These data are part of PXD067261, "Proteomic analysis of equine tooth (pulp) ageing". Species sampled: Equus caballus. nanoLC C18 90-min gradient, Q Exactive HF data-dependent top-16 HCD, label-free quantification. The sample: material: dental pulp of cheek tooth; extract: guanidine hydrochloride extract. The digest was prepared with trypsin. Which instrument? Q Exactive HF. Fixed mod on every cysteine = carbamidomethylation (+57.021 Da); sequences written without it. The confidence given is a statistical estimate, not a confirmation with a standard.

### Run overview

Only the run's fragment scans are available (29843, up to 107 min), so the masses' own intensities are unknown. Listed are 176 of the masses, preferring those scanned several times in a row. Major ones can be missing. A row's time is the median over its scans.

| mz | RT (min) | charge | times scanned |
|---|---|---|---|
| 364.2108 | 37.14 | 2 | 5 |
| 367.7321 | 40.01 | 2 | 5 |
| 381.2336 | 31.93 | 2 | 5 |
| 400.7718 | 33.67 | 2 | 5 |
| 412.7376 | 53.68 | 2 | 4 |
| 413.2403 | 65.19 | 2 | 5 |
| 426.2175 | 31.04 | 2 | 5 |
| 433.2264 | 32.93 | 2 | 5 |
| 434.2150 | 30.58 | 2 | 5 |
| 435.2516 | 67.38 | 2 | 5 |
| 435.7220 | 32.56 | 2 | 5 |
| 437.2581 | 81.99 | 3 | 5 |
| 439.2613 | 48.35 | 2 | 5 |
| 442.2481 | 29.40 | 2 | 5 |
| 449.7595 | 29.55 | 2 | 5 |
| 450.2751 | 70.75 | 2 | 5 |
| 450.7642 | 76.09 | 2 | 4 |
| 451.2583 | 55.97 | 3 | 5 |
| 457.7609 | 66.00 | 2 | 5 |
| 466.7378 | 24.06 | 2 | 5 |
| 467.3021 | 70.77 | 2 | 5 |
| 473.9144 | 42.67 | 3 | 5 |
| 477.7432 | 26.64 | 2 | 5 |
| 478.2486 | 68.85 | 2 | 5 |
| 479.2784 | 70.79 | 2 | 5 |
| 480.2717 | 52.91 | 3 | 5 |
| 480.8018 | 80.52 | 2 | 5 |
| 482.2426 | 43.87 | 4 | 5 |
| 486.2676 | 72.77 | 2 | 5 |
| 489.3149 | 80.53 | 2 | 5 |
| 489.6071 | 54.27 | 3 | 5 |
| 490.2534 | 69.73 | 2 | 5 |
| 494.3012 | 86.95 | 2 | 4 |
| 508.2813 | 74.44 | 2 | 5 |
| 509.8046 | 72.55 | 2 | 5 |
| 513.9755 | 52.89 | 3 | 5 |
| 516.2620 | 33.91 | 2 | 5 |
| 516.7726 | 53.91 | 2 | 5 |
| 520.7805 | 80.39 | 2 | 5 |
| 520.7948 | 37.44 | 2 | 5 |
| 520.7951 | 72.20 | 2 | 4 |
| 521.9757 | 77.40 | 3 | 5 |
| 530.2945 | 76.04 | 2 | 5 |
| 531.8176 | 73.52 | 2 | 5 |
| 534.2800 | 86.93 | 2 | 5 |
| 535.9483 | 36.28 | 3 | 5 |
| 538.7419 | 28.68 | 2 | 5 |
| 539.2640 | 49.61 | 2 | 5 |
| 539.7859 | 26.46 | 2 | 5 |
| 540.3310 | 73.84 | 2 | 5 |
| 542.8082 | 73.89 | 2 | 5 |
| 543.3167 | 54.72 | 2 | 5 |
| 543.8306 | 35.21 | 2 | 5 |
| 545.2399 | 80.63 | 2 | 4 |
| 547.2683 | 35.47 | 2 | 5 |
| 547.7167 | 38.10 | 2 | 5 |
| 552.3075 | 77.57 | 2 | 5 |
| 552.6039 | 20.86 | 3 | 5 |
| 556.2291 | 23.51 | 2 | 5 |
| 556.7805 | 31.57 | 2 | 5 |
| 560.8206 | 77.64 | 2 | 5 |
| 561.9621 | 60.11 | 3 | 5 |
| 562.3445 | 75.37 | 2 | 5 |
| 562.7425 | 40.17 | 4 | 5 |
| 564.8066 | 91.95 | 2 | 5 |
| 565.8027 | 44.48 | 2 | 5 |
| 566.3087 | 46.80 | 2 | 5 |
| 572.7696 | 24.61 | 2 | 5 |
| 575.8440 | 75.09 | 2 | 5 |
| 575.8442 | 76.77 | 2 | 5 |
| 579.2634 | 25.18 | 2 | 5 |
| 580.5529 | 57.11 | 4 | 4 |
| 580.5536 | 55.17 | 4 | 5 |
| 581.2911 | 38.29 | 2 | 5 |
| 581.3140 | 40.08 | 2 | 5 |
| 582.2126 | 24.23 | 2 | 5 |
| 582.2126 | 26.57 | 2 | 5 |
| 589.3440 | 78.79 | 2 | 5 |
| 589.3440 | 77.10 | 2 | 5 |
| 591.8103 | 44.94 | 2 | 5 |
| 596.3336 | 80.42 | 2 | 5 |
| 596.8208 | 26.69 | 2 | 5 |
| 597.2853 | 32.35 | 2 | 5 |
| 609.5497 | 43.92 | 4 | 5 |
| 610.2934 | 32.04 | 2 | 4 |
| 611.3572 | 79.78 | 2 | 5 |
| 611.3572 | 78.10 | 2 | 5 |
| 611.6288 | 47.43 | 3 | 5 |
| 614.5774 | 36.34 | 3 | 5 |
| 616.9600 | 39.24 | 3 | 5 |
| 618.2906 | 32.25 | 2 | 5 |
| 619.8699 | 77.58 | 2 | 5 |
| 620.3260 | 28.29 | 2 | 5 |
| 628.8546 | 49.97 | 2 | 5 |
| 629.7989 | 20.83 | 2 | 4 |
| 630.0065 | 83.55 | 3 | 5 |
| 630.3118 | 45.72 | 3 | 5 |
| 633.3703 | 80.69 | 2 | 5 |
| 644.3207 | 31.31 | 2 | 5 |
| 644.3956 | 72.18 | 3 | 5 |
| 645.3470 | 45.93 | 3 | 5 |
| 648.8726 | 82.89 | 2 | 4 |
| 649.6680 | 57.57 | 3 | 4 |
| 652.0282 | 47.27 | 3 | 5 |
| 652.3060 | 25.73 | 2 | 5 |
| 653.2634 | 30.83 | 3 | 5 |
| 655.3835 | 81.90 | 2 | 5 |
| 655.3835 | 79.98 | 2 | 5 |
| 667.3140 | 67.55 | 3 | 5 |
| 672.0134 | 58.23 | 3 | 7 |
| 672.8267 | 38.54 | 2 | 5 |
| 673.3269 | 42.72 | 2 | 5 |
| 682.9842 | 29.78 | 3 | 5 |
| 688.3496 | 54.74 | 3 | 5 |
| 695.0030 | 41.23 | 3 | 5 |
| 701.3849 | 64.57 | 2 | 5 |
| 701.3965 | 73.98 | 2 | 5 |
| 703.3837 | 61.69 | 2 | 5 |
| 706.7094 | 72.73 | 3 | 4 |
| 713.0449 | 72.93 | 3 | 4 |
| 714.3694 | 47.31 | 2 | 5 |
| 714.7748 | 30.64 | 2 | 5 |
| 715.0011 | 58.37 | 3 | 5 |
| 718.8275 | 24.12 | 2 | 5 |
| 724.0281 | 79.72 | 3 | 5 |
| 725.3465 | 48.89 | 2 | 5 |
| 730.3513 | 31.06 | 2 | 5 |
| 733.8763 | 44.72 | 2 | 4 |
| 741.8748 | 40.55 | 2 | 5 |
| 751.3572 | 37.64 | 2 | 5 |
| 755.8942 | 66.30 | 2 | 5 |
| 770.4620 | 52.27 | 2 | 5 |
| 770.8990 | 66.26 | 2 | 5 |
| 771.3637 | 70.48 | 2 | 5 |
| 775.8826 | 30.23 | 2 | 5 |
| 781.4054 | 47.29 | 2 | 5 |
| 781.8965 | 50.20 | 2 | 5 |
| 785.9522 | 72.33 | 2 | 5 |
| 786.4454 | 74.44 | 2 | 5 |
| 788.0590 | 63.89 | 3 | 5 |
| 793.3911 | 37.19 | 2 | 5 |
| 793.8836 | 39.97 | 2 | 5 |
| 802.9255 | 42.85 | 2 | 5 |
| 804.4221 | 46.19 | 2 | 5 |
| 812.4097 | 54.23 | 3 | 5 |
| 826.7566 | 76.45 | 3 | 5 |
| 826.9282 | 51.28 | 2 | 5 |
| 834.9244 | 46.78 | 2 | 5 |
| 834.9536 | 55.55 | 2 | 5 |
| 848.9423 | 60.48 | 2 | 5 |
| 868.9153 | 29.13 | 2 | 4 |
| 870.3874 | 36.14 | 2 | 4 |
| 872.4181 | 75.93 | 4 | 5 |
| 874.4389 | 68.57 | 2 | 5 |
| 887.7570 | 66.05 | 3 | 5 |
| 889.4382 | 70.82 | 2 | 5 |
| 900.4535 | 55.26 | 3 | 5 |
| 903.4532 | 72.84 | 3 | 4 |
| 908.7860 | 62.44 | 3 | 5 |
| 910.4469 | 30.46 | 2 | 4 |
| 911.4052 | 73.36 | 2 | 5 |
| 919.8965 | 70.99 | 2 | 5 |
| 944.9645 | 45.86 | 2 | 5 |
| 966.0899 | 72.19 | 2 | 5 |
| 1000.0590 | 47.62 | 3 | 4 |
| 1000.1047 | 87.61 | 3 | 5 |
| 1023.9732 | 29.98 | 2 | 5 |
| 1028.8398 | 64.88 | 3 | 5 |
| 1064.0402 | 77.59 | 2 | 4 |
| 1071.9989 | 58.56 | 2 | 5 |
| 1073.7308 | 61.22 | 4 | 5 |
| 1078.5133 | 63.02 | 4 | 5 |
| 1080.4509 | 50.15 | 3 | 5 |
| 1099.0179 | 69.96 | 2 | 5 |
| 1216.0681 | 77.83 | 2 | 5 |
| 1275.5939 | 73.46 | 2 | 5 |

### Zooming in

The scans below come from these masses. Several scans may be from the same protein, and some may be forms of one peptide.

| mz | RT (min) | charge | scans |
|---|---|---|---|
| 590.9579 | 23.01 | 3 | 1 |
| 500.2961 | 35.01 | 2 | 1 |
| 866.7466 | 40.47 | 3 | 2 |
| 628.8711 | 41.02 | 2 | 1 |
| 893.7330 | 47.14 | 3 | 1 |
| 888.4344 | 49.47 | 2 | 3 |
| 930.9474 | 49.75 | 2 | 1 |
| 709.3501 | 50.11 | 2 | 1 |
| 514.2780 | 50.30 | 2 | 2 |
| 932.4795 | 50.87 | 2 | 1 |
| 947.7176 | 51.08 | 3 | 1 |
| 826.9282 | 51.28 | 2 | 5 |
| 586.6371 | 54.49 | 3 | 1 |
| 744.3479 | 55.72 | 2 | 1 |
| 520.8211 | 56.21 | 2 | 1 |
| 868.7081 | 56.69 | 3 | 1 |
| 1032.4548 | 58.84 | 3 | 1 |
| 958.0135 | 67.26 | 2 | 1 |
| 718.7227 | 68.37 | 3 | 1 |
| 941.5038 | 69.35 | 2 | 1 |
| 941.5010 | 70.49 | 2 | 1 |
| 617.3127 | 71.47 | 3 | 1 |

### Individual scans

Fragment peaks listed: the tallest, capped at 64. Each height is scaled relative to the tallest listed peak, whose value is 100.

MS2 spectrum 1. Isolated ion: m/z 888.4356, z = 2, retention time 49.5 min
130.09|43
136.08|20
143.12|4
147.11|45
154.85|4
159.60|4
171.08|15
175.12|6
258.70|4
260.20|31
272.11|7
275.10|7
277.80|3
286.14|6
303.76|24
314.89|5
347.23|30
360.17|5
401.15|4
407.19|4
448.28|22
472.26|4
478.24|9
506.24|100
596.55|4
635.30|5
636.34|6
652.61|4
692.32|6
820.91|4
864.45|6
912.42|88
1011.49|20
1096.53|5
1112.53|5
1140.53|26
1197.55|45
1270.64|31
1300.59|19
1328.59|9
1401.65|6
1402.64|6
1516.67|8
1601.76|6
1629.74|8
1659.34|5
Ranking:
- SLLRFSCEM[+15.9949]GYQLR	0.80
- something unlisted	0.20
Source protein: CUB and Sushi multiple domains 1 (CSMD1, F6PJL8), if the peptide is right
Peak assignments: immonium Y at 136.08; y1 at 175.12; y5 at 636.34; b7 at 864.45; y7 at 912.42; a9 at 1112.53; b9 at 1140.53; b10 at 1197.55; b13 at 1601.76

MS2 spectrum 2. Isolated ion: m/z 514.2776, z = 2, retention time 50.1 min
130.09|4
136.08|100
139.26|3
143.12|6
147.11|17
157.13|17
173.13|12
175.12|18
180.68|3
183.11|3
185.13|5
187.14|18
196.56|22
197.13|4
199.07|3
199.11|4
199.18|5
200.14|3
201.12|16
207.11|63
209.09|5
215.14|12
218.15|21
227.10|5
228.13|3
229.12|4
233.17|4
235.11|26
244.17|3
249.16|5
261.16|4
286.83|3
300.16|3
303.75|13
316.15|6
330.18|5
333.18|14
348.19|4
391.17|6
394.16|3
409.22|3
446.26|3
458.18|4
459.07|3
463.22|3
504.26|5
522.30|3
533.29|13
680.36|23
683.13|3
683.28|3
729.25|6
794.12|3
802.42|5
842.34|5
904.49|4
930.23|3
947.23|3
Ranking:
- AYIFSIDAK	0.99
Source protein: Integrin alpha-4 (ITGA4, A0A9L0S500)
Peak assignments: y1-NH3 at 130.09; immonium Y at 136.08; y1 at 147.11; y2-H2O at 200.14; y2-NH3 at 201.12; a2 at 207.11; y2 at 218.15; int. ID at 229.12; int. IF-CO at 233.17; b2 at 235.11; int. IF at 261.16; int. IDA at 300.16; y3-NH3 at 316.15; b3-H2O at 330.18; y3 at 333.18; b3 at 348.19; y4 at 446.26; int. FSID at 463.22; y5 at 533.29; y6 at 680.36

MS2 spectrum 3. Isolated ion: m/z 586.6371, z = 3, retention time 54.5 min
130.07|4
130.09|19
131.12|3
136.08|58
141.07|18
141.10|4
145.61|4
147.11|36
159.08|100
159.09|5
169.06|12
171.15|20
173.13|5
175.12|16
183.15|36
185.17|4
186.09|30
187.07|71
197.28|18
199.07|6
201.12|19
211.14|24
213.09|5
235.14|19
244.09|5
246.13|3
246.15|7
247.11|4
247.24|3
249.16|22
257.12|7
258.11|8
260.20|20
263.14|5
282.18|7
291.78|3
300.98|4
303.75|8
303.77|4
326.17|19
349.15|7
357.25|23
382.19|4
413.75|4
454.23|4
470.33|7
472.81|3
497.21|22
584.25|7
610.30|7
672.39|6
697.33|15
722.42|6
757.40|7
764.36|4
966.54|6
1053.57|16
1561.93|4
Ranking:
- DAAGQYVSPFHDIPLK	0.99
Source protein: inorganic diphosphatase (PPA2, A0A3Q2I8U5)
Peak assignments: y1-NH3 at 130.09; immonium Y at 136.08; y1 at 147.11; a2 at 159.08; b2-H2O at 169.06; int. IP-CO at 183.15; int. GQ at 186.09; b2 at 187.07; int. IP at 211.14; int. YV-CO at 235.14; int. AGQ at 257.12; b3 at 258.11; y2 at 260.20; int. YV at 263.14; int. DIP at 326.17; int. GQY at 349.15; y3 at 357.25; int. PFH at 382.19; y4 at 470.33; int. PFHD at 497.21; int. PFHDI at 610.30; y6 at 722.42; y8 at 966.54; y9 at 1053.57

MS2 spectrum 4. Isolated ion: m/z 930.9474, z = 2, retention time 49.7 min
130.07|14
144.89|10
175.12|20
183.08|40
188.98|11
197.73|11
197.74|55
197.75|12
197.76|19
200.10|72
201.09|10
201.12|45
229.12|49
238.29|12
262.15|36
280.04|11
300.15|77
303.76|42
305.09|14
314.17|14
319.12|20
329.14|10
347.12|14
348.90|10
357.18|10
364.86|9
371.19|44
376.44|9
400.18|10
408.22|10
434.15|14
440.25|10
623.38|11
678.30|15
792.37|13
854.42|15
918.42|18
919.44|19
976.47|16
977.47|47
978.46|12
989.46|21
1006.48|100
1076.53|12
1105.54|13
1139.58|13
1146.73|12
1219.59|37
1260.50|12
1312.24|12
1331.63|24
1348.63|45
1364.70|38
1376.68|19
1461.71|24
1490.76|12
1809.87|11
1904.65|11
Ranking:
- AQAELENVSGALSEAESR	0.99
Source protein: Myosin heavy chain 14 (MYH14, A0A9L0STC4)
Peak assignments: y1 at 175.12; b2-NH3 at 183.08; b2 at 200.10; y2 at 262.15; int. AEL at 314.17; int. QAE at 329.14; b4 at 400.18; y6 at 678.30; y9 at 919.44; y10-NH3 at 989.46; y10 at 1006.48; y11 at 1105.54; y12 at 1219.59; y13 at 1348.63; y14 at 1461.71

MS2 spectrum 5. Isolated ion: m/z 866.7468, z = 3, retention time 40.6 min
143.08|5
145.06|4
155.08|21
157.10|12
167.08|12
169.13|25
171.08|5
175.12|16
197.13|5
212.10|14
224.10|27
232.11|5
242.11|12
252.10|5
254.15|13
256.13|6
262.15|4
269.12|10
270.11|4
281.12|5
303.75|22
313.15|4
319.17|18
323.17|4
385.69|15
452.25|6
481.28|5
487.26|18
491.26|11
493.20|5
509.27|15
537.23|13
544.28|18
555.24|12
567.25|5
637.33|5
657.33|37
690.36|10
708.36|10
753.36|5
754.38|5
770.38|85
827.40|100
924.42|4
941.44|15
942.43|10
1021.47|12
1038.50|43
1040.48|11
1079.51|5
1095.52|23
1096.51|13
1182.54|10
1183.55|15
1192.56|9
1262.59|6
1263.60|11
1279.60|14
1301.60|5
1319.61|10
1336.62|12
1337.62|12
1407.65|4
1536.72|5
Ranking: no peptide assigned

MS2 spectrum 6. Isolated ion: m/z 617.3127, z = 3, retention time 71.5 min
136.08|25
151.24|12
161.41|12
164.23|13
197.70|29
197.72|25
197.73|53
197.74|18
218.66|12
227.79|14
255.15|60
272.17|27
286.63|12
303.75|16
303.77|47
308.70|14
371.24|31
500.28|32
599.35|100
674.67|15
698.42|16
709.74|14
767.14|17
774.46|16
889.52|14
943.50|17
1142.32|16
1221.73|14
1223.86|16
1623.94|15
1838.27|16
Ranking:
- VDSTENLFNMVVEVPR selected as M+1	0.90
Source protein: inorganic diphosphatase (PPA2, A0A3Q2I8U5)
Peak assignments: y2-NH3 at 255.15; y2 at 272.17; y3 at 371.24; y4 at 500.28; y5 at 599.35; y6 at 698.42; y8 at 943.50

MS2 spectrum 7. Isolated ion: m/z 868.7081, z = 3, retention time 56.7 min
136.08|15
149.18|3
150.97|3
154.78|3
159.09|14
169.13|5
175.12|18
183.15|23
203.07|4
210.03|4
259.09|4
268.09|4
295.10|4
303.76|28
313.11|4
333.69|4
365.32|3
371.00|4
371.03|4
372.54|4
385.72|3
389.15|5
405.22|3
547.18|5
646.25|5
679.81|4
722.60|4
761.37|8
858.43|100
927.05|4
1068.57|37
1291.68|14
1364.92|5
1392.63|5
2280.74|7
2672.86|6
Ranking:
- AADCEVEEWDSDEPIPSQELER	0.90
Source protein: Glyoxylate reductase/hydroxypyruvate reductase (GRHPR, A0A3Q2GSF0)
Peak assignments: immonium W at 159.09; y1 at 175.12; int. DS at 203.07; int. EE at 259.09; int. CEV at 389.15; b5 at 547.18; b6 at 646.25; y6 at 761.37; y7 at 858.43; y9 at 1068.57

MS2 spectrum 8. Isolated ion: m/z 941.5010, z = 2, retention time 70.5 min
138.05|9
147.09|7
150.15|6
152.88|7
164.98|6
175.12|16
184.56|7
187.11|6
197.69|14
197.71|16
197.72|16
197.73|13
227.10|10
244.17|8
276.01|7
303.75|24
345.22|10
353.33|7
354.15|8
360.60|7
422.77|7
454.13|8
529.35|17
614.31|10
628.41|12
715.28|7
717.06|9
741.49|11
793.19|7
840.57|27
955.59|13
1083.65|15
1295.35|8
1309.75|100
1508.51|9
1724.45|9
Ranking:
- LSEN[+0.9840]GAPEQDVLVAIGLR	0.90
Source protein: Hyaluronan and proteoglycan link protein 3 (HAPLN3, A0A5F5PRS6)
Peak assignments: y1 at 175.12; int. PE at 227.10; y3 at 345.22; y5 at 529.35; y6 at 628.41; y7 at 741.49; y8 at 840.57; y9 at 955.59; y10 at 1083.65; y12 at 1309.75

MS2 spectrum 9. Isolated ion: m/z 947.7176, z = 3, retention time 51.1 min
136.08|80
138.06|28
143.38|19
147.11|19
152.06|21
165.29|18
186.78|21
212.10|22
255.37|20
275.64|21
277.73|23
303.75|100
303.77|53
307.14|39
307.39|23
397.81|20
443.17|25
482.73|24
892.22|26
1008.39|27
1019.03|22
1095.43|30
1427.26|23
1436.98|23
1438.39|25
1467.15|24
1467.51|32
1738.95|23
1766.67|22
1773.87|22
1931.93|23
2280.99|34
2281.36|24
Ranking:
- SCACNPLGTIPGGSPCDSGTGYCYCK selected as M+2	0.60
- something unlisted	0.40
Source protein: Laminin subunit beta-1 (LAMB1, A0A9L0TN67), if the peptide is right
Peak assignments: immonium Y at 136.08; y1 at 147.11; int. PGG at 212.10; y2 at 307.14; int. ACNP at 443.17; y8 at 1008.39; y9 at 1095.43

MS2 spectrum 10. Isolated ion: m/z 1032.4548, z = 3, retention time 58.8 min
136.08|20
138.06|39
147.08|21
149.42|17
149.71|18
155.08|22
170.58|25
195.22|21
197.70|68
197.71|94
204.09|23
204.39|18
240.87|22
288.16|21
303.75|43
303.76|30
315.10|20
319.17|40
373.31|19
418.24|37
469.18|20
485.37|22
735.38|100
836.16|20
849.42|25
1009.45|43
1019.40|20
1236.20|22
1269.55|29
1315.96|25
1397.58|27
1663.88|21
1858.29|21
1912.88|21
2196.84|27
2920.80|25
Ranking:
- QFASSCYQDPGTLQLECVCNPGYVGSR selected as M+2	0.35
- QFASSCYQDPGTLQ[+0.9840]LECVCNPGYVGSR selected as M+1	0.10
- QFASSCYQ[+0.9840]DPGTLQLECVCNPGYVGSR selected as M+1	0.10
- Q[+0.9840]FASSCYQDPGTLQLECVCNPGYVGSR selected as M+1	0.05
- something unlisted	0.40
The extra dalton could be deamidation or an isotope peak.
Source protein: Laminin subunit beta-1 (LAMB1, A0A9L0TN67), if the peptide is right
Peak assignments, taking the likeliest candidate: immonium Y at 136.08; y3 at 319.17; y4 at 418.24; y7 at 735.38; y8 at 849.42; y9 at 1009.45; y12 at 1397.58

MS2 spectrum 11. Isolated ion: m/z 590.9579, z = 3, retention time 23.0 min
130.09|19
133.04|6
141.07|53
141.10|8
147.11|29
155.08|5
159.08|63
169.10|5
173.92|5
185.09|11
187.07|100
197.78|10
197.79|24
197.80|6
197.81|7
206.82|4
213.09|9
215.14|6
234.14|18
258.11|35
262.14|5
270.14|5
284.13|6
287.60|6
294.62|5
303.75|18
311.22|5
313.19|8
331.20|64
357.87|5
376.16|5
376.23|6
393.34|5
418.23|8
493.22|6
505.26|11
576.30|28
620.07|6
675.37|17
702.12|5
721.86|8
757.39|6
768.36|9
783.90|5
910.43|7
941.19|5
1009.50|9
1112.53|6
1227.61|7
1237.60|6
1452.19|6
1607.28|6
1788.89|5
Ranking:
- GEAAGERPGEAAVASSPSK	0.99
Source protein: Myristoylated alanine-rich C-kinase substrate (MARCKS, A0A9L0R1A9)
Peak assignments: y1-NH3 at 130.09; y1 at 147.11; int. PG at 155.08; a2 at 159.08; int. SP at 185.09; b2 at 187.07; y2 at 234.14; b3 at 258.11; int. PGE at 284.13; y3-H2O at 313.19; y3 at 331.20; y4 at 418.23; y5 at 505.26; y6 at 576.30; y7 at 675.37; y15++ at 721.86; y16++ at 757.39; b8 at 768.36; y17-H2O++ at 783.90

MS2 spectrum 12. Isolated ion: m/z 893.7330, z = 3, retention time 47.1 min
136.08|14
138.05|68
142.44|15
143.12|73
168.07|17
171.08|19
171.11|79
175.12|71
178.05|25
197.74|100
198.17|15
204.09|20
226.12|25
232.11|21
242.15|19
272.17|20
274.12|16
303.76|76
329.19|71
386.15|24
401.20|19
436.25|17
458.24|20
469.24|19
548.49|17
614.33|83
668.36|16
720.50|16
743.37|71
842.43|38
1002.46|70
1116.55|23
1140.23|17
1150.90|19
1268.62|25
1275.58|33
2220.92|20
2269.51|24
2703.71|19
Ranking:
- GIETPQCDQSTGQCICVEGVEGPR selected as M+2	0.90
Source protein: Laminin subunit beta-1 (LAMB1, A0A9L0TN67)
Peak assignments: a2 at 143.12; b2 at 171.11; y1 at 175.12; int. PQ at 226.12; y2 at 272.17; int. CI at 274.12; y3 at 329.19; int. PQC at 386.15; b4 at 401.20; y4 at 458.24; y6 at 614.33; y7 at 743.37; y8 at 842.43; y9 at 1002.46; y11 at 1275.58

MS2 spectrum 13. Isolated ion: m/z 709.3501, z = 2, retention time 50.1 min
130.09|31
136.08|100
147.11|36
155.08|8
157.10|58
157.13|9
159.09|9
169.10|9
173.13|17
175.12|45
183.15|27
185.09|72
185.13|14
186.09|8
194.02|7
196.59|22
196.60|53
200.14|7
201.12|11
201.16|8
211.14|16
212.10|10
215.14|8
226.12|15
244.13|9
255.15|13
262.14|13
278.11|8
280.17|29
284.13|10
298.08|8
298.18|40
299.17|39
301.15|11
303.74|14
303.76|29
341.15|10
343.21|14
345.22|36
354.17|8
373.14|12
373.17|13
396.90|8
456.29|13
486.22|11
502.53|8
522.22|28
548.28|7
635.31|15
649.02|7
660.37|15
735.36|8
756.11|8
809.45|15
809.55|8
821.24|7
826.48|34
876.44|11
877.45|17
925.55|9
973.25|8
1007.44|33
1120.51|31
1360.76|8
Ranking:
- SPLLDQELMEDK	0.99
Source protein: Enoyl reductase (ER) domain-containing protein (LOC111772842, A0A3Q2HYX3)
Peak assignments: y1-NH3 at 130.09; y1 at 147.11; a2 at 157.10; b2 at 185.09; y2-H2O at 244.13; y2 at 262.14; b3-H2O at 280.17; b3 at 298.18; int. DQE at 373.14; y3-H2O at 373.17; int. LDQE at 486.22; y4 at 522.22; y5 at 635.31; y8 at 1007.44; y9 at 1120.51
Likely co-fragmented peptide: IANLQTDLSDGLR, 2+, precursor 708.38. Ions: y1 at 175.12; b2 at 185.13; b3 at 299.17; y3 at 345.22; y6 at 660.37; y8 at 876.44

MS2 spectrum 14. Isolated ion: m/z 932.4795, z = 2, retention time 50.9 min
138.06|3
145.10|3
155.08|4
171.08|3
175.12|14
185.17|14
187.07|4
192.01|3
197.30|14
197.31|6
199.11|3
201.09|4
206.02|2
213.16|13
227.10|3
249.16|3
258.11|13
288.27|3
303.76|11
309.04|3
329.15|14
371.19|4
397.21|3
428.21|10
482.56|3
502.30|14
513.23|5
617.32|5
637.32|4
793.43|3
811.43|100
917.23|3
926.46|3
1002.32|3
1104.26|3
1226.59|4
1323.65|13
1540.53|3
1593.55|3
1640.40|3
Ranking:
- VLAGEAPSVNDPPDVLDR	0.90
Source protein: Interleukin enhancer binding factor 3 (ILF3, F6QJC7)
Peak assignments: y1 at 175.12; a2 at 185.17; int. GE at 187.07; int. EA at 201.09; b2 at 213.16; int. AGE at 258.11; int. VND at 329.15; int. LAGE at 371.19; y4 at 502.30; int. PSVND at 513.23; y5 at 617.32; int. PPDVLD at 637.32; y7 at 811.43; y8 at 926.46; y11 at 1226.59; y12 at 1323.65

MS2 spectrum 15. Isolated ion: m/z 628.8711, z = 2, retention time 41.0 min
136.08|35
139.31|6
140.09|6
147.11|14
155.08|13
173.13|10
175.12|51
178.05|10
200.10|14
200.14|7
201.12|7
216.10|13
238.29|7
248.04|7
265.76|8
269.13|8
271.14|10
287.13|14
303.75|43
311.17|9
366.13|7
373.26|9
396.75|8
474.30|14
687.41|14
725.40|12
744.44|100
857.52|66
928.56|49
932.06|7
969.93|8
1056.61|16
Ranking:
- LSQALGNVTVVR	0.99
Source protein: ATP-dependent (S)-NAD(P)H-hydrate dehydratase (NAXD, A0A9L0TIJ1)
Peak assignments: a2 at 173.13; y1 at 175.12; int. QA at 200.10; b2 at 201.12; int. SQ at 216.10; int. SQA-H2O at 269.13; int. GNV at 271.14; int. SQA at 287.13; b3-H2O at 311.17; y3 at 373.26; y4 at 474.30; y6 at 687.41; y7 at 744.44; y8 at 857.52; y9 at 928.56; y10 at 1056.61

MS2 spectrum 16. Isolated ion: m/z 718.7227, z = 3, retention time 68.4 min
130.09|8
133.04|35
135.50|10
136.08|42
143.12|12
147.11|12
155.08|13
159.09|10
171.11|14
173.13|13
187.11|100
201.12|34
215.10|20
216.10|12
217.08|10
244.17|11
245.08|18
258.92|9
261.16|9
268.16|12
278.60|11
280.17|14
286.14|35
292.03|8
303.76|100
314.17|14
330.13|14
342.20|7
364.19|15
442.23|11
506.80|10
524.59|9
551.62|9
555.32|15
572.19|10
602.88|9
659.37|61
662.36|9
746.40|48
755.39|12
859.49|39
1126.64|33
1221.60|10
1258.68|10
Ranking:
- LGDVGIAELCPGLLSPSSQLK	0.99
Source protein: Ribonuclease inhibitor (RNH1, A0A3Q2GW51)
Peak assignments: y1-NH3 at 130.09; immonium C(cam) at 133.04; a2 at 143.12; y1 at 147.11; b2 at 171.11; int. PGL at 268.16; b3 at 286.14; int. IAE at 314.17; b5 at 442.23; b6 at 555.32; y6 at 659.37; y7 at 746.40; b8 at 755.39; y8 at 859.49; y11 at 1126.64

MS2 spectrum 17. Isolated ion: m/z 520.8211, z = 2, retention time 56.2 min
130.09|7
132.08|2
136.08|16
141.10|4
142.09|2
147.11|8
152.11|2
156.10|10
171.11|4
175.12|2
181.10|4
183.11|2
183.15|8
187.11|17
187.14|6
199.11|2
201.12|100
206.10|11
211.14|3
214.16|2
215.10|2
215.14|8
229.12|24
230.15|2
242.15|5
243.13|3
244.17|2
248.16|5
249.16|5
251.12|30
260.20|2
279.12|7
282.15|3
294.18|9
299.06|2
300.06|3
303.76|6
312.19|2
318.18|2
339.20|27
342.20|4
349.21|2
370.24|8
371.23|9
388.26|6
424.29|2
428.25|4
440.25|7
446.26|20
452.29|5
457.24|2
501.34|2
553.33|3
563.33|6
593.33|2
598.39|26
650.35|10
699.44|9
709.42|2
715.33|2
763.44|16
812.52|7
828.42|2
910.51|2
Ranking:
- DILTPIQIK	0.99
Source protein: Integrin alpha-4 (ITGA4, A0A9L0S500)
Peak assignments: y1-NH3 at 130.09; y1 at 147.11; int. TP-CO at 171.11; int. TP-H2O at 181.10; int. PI-CO at 183.15; int. LT-CO at 187.14; int. TP at 199.11; a2 at 201.12; int. PI at 211.14; int. IQ-CO at 214.16; int. LT at 215.14; b2 at 229.12; int. IQ at 242.15; y2 at 260.20; int. LTP-H2O at 294.18; int. LTP at 312.19; int. PIQ at 339.20; b3 at 342.20; y3-H2O at 370.24; y3-NH3 at 371.23; y3 at 388.26; int. TPIQ at 440.25; int. PIQI at 452.29; y4 at 501.34; y5 at 598.39; y6 at 699.44; b7-H2O at 763.44; y7 at 812.52
Likely co-fragmented peptide: MFLGFPTTK, 2+, precursor 521.28. Ions: y2 at 248.16; b2 at 279.12; y3 at 349.21; y4 at 446.26; y5 at 593.33; y6 at 650.35; y8 at 910.51

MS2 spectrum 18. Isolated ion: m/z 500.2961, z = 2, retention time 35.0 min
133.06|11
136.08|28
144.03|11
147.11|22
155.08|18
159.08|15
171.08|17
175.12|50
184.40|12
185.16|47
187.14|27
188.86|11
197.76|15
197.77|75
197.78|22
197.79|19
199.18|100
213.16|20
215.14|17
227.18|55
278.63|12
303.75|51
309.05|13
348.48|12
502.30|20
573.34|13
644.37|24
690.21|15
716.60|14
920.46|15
Ranking:
- LLEAAGANLK	0.90
Source protein: Glyoxylate reductase/hydroxypyruvate reductase (GRHPR, A0A3Q2GSF0)
Peak assignments: y1 at 147.11; a2 at 199.18; b2 at 227.18; y5 at 502.30; y6 at 573.34; y7 at 644.37

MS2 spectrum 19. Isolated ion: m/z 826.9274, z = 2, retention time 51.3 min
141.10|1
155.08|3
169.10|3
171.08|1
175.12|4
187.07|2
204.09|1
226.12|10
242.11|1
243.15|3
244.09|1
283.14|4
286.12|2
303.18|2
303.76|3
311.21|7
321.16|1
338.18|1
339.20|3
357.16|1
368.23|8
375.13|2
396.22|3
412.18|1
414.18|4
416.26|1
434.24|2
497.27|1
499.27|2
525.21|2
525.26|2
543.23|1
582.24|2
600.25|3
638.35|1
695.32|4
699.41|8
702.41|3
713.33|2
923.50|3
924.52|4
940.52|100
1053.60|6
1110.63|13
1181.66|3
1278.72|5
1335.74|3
Ranking: unassigned

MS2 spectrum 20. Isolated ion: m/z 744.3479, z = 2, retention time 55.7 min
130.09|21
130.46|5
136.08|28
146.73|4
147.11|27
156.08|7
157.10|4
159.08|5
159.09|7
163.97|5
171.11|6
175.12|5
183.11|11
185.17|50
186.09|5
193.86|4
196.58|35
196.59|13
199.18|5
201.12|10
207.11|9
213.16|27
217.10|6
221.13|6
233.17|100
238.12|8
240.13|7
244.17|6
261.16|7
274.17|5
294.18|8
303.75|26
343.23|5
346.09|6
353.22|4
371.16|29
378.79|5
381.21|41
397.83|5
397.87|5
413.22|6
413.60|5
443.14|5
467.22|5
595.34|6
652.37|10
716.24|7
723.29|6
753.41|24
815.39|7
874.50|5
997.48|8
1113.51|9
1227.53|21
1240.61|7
Ranking:
- LFDDDETGTISFK	0.99
Source protein: Centrin-2-like protein (A0A9R1SRM0)
Peak assignments: y1-NH3 at 130.09; y1 at 147.11; a2 at 233.17; b2 at 261.16; y2 at 294.18; int. DDD at 346.09; y3 at 381.21; y5 at 595.34; y6 at 652.37; y7 at 753.41; y9 at 997.48; y11 at 1227.53

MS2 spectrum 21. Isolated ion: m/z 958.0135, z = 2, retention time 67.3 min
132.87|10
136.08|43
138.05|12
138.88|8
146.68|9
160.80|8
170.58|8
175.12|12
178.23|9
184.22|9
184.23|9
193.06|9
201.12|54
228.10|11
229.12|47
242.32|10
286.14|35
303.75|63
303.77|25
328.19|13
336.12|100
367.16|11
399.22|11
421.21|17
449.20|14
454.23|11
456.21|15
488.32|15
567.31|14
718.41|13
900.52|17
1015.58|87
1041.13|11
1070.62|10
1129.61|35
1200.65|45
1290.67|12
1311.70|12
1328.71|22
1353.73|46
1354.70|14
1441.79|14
Ranking:
- DISSALQANPSLTELSLR	0.99
Source protein: Ribonuclease inhibitor (RNH1, A0A3Q2GW51)
Peak assignments: y1 at 175.12; a2 at 201.12; b2 at 229.12; b5-H2O at 456.21; y4 at 488.32; y6 at 718.41; y8-H2O at 900.52; y9 at 1015.58; y10 at 1129.61; y11 at 1200.65; y12-NH3 at 1311.70; y12 at 1328.71; y13 at 1441.79

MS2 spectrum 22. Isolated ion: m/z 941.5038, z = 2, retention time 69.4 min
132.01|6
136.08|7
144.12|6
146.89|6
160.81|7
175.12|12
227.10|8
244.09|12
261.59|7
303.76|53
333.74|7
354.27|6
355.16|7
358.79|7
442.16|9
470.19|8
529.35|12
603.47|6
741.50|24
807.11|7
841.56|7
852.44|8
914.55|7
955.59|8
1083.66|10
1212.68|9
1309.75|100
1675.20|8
Same precursor as scan 8. The peaks in common include that scan's y1, y5, y7, y9, y10 and y12.
Ranking:
- LSEN[+0.9840]GAPEQDVLVAIGLR	0.85
- something unlisted	0.15
Source protein: Hyaluronan and proteoglycan link protein 3 (HAPLN3, A0A5F5PRS6)
Peak assignments: y1 at 175.12; int. PE at 227.10; int. QD at 244.09; int. PEQ at 355.16; int. PEQD at 470.19; y5 at 529.35; y7 at 741.50; y9 at 955.59; y10 at 1083.66; y12 at 1309.75

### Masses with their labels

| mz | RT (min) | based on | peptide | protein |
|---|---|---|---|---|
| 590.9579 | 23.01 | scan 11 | GEAAGERPGEAAVASSPSK | MARCKS |
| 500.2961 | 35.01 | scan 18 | LLEAAGANLK | GRHPR |
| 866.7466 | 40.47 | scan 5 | unassigned | - |
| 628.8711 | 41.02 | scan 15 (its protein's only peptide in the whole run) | LSQALGNVTVVR | NAXD (rests on one peptide) |
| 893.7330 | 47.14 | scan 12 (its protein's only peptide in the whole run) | GIETPQCDQSTGQCICVEGVEGPR selected as M+2 | LAMB1 (rests on one peptide) |
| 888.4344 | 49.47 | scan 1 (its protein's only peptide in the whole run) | SLLRFSCEM[+15.9949]GYQLR (uncertain) | CSMD1, if the peptide is right (rests on one peptide) |
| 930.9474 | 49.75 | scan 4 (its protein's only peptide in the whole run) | AQAELENVSGALSEAESR | MYH14 (rests on one peptide) |
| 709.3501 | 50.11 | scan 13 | SPLLDQELMEDK | Enoyl reductase (ER) domain-containing protein (A0A3Q2HYX3) |
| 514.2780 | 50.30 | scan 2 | AYIFSIDAK | ITGA4 |
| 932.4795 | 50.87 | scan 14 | VLAGEAPSVNDPPDVLDR | ILF3 |
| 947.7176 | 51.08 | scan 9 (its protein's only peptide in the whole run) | SCACNPLGTIPGGSPCDSGTGYCYCK selected as M+2 (uncertain) | LAMB1, if the peptide is right (rests on one peptide) |
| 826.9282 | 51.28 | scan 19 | unassigned | - |
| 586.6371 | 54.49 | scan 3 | DAAGQYVSPFHDIPLK | PPA2 |
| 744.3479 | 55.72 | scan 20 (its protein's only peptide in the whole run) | LFDDDETGTISFK | Centrin-2-like protein (A0A9R1SRM0) (rests on one peptide) |
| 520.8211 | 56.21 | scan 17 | DILTPIQIK | ITGA4 |
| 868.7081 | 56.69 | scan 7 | AADCEVEEWDSDEPIPSQELER | GRHPR |
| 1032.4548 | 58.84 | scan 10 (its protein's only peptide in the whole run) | QFASSCYQDPGTLQLECVCNPGYVGSR selected as M+2 (only a guess) | LAMB1, if the peptide is right (rests on one peptide) |
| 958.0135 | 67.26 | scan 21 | DISSALQANPSLTELSLR | RNH1 |
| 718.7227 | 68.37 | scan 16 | LGDVGIAELCPGLLSPSSQLK | RNH1 |
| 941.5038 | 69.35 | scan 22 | LSEN[+0.9840]GAPEQDVLVAIGLR | HAPLN3 |
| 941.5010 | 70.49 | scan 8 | LSEN[+0.9840]GAPEQDVLVAIGLR | HAPLN3 |
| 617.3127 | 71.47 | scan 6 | VDSTENLFNMVVEVPR selected as M+1 | PPA2 |

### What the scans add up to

- Scans 2 and 17: 2 peptides of Integrin alpha-4 (ITGA4, A0A9L0S500). These scans cover residues 281-289 and 570-578 of its 1033 residues.
- Scans 3 and 6: 2 peptides of inorganic diphosphatase (PPA2, A0A3Q2I8U5). These scans cover residues 51-82 of its 330 residues.
- Scans 7 and 18: 2 peptides of Glyoxylate reductase/hydroxypyruvate reductase (GRHPR, A0A3Q2GSF0). These scans cover residues 26-47 and 67-76 of its 386 residues.
- Scans 16 and 21: 2 peptides of Ribonuclease inhibitor (RNH1, A0A3Q2GW51). These scans cover residues 269-286 and 461-481 of its 683 residues.